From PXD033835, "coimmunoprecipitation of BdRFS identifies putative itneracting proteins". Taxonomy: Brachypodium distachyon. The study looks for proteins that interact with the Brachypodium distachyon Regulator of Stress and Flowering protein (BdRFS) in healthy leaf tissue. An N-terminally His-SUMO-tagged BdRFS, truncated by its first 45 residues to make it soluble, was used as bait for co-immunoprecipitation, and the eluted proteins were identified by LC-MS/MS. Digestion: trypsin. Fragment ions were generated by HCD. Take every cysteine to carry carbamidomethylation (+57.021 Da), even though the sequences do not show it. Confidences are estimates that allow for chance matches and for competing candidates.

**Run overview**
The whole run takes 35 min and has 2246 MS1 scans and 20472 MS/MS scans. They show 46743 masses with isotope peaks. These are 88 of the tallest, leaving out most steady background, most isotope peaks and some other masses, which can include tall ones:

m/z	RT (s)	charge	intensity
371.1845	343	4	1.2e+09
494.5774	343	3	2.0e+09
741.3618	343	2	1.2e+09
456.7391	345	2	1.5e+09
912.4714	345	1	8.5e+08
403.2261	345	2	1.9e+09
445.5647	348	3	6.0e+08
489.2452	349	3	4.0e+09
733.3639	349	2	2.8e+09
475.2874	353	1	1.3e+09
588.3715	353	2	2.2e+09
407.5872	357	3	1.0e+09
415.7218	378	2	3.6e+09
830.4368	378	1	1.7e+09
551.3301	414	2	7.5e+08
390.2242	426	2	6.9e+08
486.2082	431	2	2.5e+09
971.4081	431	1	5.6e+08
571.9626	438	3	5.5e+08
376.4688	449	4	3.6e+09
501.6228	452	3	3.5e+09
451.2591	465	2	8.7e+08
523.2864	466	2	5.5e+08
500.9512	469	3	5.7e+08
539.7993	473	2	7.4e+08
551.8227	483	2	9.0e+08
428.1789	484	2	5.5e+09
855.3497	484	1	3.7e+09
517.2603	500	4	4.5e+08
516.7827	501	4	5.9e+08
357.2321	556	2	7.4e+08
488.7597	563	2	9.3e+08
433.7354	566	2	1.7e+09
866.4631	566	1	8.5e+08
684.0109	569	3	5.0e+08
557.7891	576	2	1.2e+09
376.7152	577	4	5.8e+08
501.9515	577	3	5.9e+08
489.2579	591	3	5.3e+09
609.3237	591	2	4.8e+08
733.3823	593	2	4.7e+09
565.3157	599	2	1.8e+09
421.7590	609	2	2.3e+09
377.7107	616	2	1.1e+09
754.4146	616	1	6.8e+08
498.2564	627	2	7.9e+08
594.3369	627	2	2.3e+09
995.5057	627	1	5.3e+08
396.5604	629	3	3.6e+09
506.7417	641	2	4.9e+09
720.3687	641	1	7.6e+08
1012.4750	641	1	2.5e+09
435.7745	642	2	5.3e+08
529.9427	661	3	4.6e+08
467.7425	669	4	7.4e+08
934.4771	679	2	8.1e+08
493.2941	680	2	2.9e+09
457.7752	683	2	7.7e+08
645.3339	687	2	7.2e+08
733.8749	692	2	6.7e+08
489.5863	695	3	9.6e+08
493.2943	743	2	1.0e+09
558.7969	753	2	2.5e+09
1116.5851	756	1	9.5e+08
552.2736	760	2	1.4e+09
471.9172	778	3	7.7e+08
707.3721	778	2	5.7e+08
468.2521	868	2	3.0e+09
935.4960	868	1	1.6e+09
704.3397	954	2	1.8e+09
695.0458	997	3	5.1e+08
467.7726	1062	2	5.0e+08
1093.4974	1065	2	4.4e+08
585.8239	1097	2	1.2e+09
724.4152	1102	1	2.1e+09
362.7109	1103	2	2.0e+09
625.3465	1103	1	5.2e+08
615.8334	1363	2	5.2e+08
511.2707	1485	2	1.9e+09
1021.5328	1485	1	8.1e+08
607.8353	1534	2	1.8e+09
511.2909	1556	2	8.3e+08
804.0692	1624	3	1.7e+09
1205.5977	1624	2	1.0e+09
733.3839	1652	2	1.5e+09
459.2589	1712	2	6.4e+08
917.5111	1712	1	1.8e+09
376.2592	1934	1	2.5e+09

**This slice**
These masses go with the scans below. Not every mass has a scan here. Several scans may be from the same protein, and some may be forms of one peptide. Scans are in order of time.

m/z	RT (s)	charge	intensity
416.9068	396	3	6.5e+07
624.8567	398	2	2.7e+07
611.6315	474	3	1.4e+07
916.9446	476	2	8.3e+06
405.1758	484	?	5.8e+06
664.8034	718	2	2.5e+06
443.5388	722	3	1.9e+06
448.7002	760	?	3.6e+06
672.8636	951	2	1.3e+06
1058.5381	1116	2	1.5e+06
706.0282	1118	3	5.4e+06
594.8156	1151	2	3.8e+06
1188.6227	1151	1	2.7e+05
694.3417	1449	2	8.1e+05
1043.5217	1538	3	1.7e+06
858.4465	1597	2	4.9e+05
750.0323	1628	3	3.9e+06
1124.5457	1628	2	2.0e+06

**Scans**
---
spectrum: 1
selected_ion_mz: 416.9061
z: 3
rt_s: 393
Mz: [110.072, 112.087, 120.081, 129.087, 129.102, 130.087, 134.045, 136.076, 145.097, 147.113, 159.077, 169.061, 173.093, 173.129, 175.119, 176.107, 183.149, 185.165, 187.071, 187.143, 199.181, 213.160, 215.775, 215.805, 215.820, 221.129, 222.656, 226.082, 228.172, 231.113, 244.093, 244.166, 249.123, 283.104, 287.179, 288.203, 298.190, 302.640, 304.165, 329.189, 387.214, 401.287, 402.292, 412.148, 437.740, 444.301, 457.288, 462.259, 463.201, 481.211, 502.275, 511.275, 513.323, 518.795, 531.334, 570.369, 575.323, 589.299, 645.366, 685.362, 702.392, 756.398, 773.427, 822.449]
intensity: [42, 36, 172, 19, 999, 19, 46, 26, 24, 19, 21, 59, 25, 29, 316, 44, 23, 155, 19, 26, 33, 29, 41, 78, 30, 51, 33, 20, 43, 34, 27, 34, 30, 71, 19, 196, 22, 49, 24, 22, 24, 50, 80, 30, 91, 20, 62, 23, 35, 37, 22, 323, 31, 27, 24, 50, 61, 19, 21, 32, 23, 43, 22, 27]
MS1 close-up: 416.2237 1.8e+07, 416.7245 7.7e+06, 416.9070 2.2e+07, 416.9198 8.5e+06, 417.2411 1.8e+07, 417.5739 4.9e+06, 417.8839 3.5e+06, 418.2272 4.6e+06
Annotation:
ion	m/z
y8 2+	511.275
y1	175.119
imm F	120.081
y7 2+	437.740
y9 2+	575.323
y6-NH3	756.398
b2	228.172
imm R-NH3	112.087
y3 2+	222.656
y5-NH3	685.362
y6 2+	387.214
y5	702.392
y8-H2O 2+	502.275
y6	773.427
y3	444.301
y4 2+	287.179
First choice: VKFTAEELRR, probability 99%
From: Tr-type G domain-containing protein (LOC106865398, I1I9Y4)

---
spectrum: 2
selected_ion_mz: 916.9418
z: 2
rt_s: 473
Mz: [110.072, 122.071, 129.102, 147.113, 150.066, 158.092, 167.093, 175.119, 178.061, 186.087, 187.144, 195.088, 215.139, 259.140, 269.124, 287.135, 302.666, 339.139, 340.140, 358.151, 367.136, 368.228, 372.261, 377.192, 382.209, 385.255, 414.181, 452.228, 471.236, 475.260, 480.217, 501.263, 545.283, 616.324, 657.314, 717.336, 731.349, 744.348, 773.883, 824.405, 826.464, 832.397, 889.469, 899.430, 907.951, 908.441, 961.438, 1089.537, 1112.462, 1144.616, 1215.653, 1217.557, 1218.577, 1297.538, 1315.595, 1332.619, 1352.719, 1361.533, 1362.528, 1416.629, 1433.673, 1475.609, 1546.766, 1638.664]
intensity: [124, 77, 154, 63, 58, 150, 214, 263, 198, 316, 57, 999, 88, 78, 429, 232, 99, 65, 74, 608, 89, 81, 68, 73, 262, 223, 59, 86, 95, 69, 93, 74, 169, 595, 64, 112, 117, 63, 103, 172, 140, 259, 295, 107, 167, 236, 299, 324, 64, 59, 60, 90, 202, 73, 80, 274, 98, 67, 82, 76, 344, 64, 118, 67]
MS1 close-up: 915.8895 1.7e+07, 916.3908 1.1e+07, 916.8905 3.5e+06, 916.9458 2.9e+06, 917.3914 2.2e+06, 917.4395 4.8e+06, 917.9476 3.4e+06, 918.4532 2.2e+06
Annotation:
ion	m/z
y5	616.324
b3-H2O	269.124
y12	1433.673
y9	1089.537
b2	186.087
y8	961.438
y11	1332.619
y1	175.119
b4-H2O	382.209
y7	832.397
precursor-NH3 2+	908.441
b3	287.135
y3	385.255
y10	1218.577
y14 2+	824.405
y4	545.283
a2	158.092
y13	1546.766
y6	731.349
y12 2+	717.336
y13 2+	773.883
b11	1217.557
int. TL	215.139
y3-NH3	368.228
y11-NH3	1315.595
a3	259.140
y12-NH3	1416.629
b5	501.263
b7	744.348
int. TL-CO	187.144
First choice: NATLTNEKETDACPIR, probability 99%
From: Tr-type G domain-containing protein (LOC106865398, I1I9Y4)

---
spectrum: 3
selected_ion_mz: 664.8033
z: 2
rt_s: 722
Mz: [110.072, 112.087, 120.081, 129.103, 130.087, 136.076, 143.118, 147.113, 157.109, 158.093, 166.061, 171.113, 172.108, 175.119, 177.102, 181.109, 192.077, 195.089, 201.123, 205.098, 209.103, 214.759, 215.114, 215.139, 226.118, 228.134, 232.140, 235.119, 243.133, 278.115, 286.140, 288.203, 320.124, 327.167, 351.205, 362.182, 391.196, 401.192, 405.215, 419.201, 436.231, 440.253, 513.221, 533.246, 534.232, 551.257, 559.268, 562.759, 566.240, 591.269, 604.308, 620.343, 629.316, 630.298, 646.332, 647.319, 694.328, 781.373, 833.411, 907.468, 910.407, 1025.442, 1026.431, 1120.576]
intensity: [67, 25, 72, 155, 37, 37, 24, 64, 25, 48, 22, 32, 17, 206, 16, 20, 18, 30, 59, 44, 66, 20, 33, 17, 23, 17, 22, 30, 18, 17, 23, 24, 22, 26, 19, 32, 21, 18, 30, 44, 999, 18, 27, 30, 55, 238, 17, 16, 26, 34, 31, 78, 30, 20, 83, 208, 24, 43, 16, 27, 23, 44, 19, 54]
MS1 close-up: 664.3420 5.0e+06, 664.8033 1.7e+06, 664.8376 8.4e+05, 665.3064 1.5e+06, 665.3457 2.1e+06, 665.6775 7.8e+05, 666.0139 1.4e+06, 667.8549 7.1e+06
Annotation:
ion	m/z
y1	175.119
imm F	120.081
y1-NH3	158.093
b2	205.098
b9	1025.442
y6	781.373
y10 2+	591.269
b9 2+	513.221
y4	566.240
imm R-NH3	112.087
y1-H2O	157.109
y5	694.328
y7	910.407
y6 2+	391.196
y9 2+	562.759
a2	177.102
First choice: FGVDESKMMER, probability 99%
From: Tr-type G domain-containing protein (LOC106865398, I1I9Y4)

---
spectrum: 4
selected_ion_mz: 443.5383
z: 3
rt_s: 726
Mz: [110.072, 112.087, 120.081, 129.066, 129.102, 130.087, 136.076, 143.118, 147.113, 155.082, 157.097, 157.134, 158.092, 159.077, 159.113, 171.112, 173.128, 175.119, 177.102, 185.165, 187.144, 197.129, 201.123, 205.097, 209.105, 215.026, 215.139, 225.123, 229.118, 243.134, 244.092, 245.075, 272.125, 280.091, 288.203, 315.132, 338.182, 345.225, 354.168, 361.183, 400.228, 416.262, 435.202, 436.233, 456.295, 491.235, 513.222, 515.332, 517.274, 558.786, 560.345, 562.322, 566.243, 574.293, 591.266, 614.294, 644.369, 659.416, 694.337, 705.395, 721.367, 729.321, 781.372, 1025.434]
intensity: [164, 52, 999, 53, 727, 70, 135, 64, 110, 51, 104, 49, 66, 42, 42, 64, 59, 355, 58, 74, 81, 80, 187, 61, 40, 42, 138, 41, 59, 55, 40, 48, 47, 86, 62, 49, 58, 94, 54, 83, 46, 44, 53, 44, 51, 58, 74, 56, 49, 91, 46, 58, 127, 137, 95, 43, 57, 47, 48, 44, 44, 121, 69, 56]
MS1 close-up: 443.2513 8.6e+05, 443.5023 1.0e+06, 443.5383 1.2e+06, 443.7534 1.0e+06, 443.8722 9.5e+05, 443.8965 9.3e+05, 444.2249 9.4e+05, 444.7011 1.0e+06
The same neutral mass as scan 3, in a different charge state and at about the same time. Recurring here: that scan's b2, b9, b9 2+, y1, y4, y5, y6 and y10 2+.
Annotation:
ion	m/z
imm F	120.081
y1	175.119
y4	566.243
y10 2+	591.266
b9 2+	513.222
y6	781.372
y1-NH3	158.092
b2	205.097
a2	177.102
b9	1025.434
y3	435.202
imm R-NH3	112.087
y5	694.337
int. GVD	272.125
First choice: FGVDESKMMER, probability 99%
From: Tr-type G domain-containing protein (LOC106865398, I1I9Y4)

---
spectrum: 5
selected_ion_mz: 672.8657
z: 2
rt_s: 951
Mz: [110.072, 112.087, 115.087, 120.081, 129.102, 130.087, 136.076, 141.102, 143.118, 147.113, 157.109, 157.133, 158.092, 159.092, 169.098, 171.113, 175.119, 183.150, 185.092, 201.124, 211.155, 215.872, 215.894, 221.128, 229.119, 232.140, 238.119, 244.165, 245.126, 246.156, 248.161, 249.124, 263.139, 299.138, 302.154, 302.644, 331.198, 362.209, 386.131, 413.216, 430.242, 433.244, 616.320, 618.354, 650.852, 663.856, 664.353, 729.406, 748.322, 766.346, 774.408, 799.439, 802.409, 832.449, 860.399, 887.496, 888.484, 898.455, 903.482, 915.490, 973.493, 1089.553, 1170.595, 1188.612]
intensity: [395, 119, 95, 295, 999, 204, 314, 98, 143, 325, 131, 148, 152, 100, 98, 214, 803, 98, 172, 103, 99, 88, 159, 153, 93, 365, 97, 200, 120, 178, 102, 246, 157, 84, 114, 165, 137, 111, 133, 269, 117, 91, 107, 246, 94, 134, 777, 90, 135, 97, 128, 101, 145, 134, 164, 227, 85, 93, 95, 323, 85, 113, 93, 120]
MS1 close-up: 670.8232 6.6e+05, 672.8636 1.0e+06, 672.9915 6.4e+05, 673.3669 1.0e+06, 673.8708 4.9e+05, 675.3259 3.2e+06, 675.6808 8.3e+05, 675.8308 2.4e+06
Annotation:
ion	m/z
y1	175.119
precursor-NH3 2+	664.353
b7	915.490
y4-NH3	413.216
a7	887.496
y1-NH3	158.092
b6	802.409
precursor-H2O 2+	663.856
y1-H2O	157.109
a6	774.408
y10	1188.612
y2-NH3	245.126
imm R-NH3	112.087
y4	430.242
y9	1089.553
b5	616.320
imm W	159.092
b7-NH3	898.455
b10	1170.595
y6	729.406
First choice: RVMQTWLPASR, probability 99%
From: Tr-type G domain-containing protein (LOC106865398, I1I9Y4)

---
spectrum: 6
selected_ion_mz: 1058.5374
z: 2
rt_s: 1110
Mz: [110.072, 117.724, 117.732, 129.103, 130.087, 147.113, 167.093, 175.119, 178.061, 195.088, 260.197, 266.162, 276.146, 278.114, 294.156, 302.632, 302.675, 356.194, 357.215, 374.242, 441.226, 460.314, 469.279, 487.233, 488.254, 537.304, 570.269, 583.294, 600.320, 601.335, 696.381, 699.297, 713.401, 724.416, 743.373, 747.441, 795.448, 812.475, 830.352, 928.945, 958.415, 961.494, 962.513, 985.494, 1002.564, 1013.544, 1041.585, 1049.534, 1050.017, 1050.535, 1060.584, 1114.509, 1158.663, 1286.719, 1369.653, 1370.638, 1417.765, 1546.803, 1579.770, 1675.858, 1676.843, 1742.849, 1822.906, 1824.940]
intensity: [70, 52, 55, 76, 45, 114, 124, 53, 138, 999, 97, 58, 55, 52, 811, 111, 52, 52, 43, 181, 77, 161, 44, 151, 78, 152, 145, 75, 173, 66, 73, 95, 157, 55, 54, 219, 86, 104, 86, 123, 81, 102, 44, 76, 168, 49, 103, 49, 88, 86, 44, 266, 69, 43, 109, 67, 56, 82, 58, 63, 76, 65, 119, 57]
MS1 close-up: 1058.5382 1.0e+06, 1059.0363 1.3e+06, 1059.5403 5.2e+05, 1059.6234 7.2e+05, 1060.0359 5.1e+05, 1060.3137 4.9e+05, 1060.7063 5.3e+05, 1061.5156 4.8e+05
Annotation:
ion	m/z
b2	195.088
b3	294.156
b9	1114.509
y6	747.441
y3	374.242
y9	1002.564
y4	537.304
b5	570.269
a2	167.093
b16 2+	928.945
y15	1822.906
y1	147.113
b12	1369.653
y16 2+	961.494
y2	260.197
precursor-NH3 2+	1050.017
b7	830.352
y13	1546.803
b8	958.415
int. PLYN	488.254
b4	441.226
y1-H2O	129.103
b17 2+	985.494
imm H	110.072
y10	1158.663
int. PLYNI	601.335
b15	1742.849
y14	1675.858
b14	1579.770
a3	266.162
y12	1417.765
b3-H2O	276.146
int. YN	278.114
precursor-H2O 2+	1049.534
y1-NH3	130.087
y3-NH3	357.215
y11	1286.719
First choice: GHVFEEMQRPGTPLYNIK, probability 99%
From: Tr-type G domain-containing protein (LOC106865398, I1I9Y4)

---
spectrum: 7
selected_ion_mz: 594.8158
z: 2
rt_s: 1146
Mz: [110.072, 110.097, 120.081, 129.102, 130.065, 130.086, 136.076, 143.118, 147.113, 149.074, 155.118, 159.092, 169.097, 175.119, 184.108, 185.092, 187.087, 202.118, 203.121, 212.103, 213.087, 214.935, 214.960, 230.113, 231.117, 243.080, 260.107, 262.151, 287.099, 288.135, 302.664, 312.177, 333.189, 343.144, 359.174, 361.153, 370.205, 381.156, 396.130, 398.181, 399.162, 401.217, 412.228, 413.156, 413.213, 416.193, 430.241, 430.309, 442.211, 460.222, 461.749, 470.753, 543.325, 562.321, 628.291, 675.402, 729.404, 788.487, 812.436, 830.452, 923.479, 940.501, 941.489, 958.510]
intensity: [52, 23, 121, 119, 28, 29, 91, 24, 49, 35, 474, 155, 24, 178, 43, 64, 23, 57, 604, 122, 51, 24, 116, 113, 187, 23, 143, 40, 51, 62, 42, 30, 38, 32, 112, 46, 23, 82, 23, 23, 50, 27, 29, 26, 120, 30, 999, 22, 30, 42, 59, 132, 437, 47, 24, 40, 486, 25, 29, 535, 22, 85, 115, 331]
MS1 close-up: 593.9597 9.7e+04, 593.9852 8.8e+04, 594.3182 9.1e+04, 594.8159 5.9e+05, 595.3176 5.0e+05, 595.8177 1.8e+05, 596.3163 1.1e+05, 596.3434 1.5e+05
Compared with scan 5, the neutral mass is about 156.10 Da lighter. Recurring here: scan 5's y1, y4 and y6. Moved by the same mass: scan 5's b5 to 460.222 (b4 here).
Annotation:
ion	m/z
y4	430.241
a2	203.121
y7	830.452
y6	729.404
y5	543.325
y8	958.510
b2	231.117
y1	175.119
imm W	159.092
int. MQ	260.107
y8-H2O 2+	470.753
int. QT-H2O	212.103
y4-NH3	413.213
y8-NH3	941.489
int. QT	230.113
b3	359.174
y8-H2O	940.501
int. TW	288.135
int. QT-CO	202.118
int. MQT	361.153
b4	460.222
y2	262.151
y3	333.189
int. MQT-H2O	343.144
b4-H2O	442.211
int. QTW	416.193
y7-H2O	812.436
y4-H2O	412.228
int. TWL	401.217
b5-H2O	628.291
int. PA	169.097
int. QTW-H2O	398.181
First choice: VMQTWLPASR, probability 99%
From: Tr-type G domain-containing protein (LOC106865398, I1I9Y4)

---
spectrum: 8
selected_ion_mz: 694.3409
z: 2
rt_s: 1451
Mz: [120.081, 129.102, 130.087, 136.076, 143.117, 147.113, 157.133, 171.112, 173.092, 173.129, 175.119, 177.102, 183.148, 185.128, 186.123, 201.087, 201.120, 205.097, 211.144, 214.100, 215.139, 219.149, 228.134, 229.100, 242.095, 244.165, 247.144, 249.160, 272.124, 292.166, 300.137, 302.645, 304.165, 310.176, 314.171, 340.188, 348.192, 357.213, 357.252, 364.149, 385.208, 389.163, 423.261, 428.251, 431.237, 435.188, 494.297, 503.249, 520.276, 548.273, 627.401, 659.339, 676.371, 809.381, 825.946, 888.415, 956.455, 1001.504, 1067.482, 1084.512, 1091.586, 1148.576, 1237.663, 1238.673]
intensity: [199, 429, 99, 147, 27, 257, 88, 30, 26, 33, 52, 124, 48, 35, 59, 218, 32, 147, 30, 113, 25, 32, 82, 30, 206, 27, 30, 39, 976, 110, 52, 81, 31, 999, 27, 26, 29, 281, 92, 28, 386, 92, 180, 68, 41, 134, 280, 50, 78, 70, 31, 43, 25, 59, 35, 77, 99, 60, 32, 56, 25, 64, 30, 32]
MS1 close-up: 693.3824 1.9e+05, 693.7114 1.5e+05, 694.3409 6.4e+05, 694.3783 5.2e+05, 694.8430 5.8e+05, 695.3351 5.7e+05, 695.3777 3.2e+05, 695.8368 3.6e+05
Annotation:
ion	m/z
y1-H2O	129.102
y1	147.113
imm F	120.081
b2	205.097
imm Y	136.076
a2	177.102
y1-NH3	130.087
y7	956.455
y3	357.252
y6	809.381
y8	1084.512
y8-NH3	1067.482
b3	304.165
First choice: GFVQFCYEPIK, probability 98%
From: Tr-type G domain-containing protein (LOC106865398, I1I9Y4)

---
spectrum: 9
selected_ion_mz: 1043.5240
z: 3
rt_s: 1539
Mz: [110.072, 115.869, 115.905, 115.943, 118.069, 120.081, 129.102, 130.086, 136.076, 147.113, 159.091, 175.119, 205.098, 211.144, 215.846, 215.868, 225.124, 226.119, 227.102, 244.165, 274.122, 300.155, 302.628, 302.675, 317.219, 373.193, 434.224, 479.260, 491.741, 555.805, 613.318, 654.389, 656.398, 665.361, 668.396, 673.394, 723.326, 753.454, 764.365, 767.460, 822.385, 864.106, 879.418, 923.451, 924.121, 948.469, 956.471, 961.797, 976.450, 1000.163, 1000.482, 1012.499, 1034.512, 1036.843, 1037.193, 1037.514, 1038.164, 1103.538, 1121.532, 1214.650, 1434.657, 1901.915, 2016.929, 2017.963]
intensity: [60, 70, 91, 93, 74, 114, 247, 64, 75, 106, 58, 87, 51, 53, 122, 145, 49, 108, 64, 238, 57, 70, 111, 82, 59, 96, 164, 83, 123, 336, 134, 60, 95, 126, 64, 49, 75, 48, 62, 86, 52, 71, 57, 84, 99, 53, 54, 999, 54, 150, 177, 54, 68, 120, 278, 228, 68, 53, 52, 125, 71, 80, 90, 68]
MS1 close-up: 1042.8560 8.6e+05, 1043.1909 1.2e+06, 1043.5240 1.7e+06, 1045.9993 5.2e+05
Annotation:
ion	m/z
y10 2+	555.805
precursor-NH3 3+	1037.193
y1-H2O	129.102
y2	244.165
b19 2+	1037.514
b18-NH3 2+	1000.482
y11 2+	613.318
precursor-H2O 3+	1036.843
y1	147.113
b18	2016.929
b17	1901.915
imm Y	136.076
int. EGL	300.155
y1-NH3	130.086
b6	764.365
y19 2+	1012.499
b9	1103.538
First choice: LYMEARPLEEGLAEAIDDGRIGPRDDPK picked at isotope +2, probability 90%
From: Tr-type G domain-containing protein (LOC106865398, I1I9Y4)

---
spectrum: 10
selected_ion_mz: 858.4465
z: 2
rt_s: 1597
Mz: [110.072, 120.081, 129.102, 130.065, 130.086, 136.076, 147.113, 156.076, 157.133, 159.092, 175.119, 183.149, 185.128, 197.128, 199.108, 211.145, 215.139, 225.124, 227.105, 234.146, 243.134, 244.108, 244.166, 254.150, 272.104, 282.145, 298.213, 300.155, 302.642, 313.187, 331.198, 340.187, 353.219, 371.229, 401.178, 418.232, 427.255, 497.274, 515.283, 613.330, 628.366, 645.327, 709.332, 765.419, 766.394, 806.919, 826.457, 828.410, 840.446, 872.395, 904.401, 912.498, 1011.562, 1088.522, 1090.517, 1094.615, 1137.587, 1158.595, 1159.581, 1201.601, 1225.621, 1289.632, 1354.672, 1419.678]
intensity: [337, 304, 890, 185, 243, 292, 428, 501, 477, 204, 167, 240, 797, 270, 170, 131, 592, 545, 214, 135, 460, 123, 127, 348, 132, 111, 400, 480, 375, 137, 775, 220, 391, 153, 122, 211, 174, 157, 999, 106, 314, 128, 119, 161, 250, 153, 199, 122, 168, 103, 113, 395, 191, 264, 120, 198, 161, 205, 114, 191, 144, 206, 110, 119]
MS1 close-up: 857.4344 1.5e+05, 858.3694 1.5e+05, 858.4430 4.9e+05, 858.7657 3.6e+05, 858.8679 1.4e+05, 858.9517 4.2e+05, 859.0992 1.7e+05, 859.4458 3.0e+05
Annotation:
ion	m/z
y5	515.283
y1-H2O	129.102
b2	185.128
y3	331.198
int. LE-CO	215.139
int. LE-H2O	225.124
a2	157.133
int. LE	243.134
y1	147.113
b3	298.213
y8	912.498
imm H	110.072
y6	628.366
imm F	120.081
b9	1088.522
y13 2+	766.394
y1-NH3	130.086
int. LP-CO	183.149
y4	418.232
y11	1289.632
y10	1158.595
y9	1011.562
b10	1201.601
b4	427.255
y7	765.419
y5-H2O	497.274
y3-H2O	313.187
y2	234.146
int. LP	211.145
y11 2+	645.327
int. PSP	282.145
First choice: ALLEMM(ox)VFHLPSPSK, probability 95%
From: Tr-type G domain-containing protein (LOC106865398, I1I9Y4)

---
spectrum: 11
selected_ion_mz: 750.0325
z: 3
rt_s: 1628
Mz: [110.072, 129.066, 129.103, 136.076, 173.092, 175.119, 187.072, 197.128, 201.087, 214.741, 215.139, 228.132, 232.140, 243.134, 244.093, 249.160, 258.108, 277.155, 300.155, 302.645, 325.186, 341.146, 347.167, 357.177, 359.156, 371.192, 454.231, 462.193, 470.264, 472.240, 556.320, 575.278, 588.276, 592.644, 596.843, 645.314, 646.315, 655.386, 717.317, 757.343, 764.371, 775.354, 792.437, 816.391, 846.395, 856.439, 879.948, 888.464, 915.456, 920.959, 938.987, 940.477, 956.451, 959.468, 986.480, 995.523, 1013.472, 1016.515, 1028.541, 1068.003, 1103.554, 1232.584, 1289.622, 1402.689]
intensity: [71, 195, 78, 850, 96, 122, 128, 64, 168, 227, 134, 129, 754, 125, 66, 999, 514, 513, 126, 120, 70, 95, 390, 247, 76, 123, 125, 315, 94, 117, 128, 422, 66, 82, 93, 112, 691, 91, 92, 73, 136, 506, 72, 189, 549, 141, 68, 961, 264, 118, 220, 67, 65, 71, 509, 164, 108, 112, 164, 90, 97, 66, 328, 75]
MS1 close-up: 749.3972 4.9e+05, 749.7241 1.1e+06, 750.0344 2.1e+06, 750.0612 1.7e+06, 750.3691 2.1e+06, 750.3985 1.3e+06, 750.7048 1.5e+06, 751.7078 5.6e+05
Annotation:
ion	m/z
a2	249.160
imm Y	136.076
y2	232.140
y6	646.315
y8	846.395
b2	277.155
y18 2+	986.480
y7	775.354
y5	575.278
y3	347.167
b11	1289.622
y4	462.193
int. EA	201.087
y16 2+	856.439
b6	764.371
int. LE-CO	215.139
int. EG	187.072
int. EGL	300.155
int. LE	243.134
int. EGLA	371.192
y1	175.119
y17 2+	920.959
b11 2+	645.314
b9	1103.554
int. EA-CO	173.092
y19 2+	1068.003
b12	1402.689
y7-H2O	757.343
y9	959.468
b10	1232.584
First choice: LYMEARPLEEGLAEAIDDGR, probability 90%
From: Tr-type G domain-containing protein (LOC106865398, I1I9Y4)

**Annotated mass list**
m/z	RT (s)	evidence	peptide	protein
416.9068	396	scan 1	VKFTAEELRR	Tr-type G domain-containing protein (I1I9Y4)
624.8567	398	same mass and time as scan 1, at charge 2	VKFTAEELRR	Tr-type G domain-containing protein (I1I9Y4)
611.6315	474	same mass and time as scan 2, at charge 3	NATLTNEKETDACPIR	Tr-type G domain-containing protein (I1I9Y4)
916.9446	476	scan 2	NATLTNEKETDACPIR	Tr-type G domain-containing protein (I1I9Y4)
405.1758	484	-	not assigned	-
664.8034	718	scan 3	FGVDESKMMER	Tr-type G domain-containing protein (I1I9Y4)
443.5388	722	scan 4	FGVDESKMMER	Tr-type G domain-containing protein (I1I9Y4)
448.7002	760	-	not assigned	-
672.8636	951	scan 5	RVMQTWLPASR	Tr-type G domain-containing protein (I1I9Y4)
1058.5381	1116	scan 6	GHVFEEMQRPGTPLYNIK	Tr-type G domain-containing protein (I1I9Y4)
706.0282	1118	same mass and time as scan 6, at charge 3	GHVFEEMQRPGTPLYNIK	Tr-type G domain-containing protein (I1I9Y4)
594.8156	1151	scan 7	VMQTWLPASR	Tr-type G domain-containing protein (I1I9Y4)
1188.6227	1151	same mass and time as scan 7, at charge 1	VMQTWLPASR	Tr-type G domain-containing protein (I1I9Y4)
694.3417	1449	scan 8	GFVQFCYEPIK	Tr-type G domain-containing protein (I1I9Y4)
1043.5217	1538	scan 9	LYMEARPLEEGLAEAIDDGRIGPRDDPK picked at isotope +2	Tr-type G domain-containing protein (I1I9Y4)
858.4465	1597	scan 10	ALLEMM(ox)VFHLPSPSK	Tr-type G domain-containing protein (I1I9Y4)
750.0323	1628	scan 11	LYMEARPLEEGLAEAIDDGR	Tr-type G domain-containing protein (I1I9Y4)
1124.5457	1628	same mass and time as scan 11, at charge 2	LYMEARPLEEGLAEAIDDGR	Tr-type G domain-containing protein (I1I9Y4)

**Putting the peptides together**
- Scans 1, 2, 3, 4, 5, 6, 7, 8, 9, 10 and 11: 10 peptides of Tr-type G domain-containing protein (LOC106865398, I1I9Y4). These scans cover residues 2-11, 233-243, 270-280, 320-345, 464-479, 587-614 and 753-770 of its 843 residues.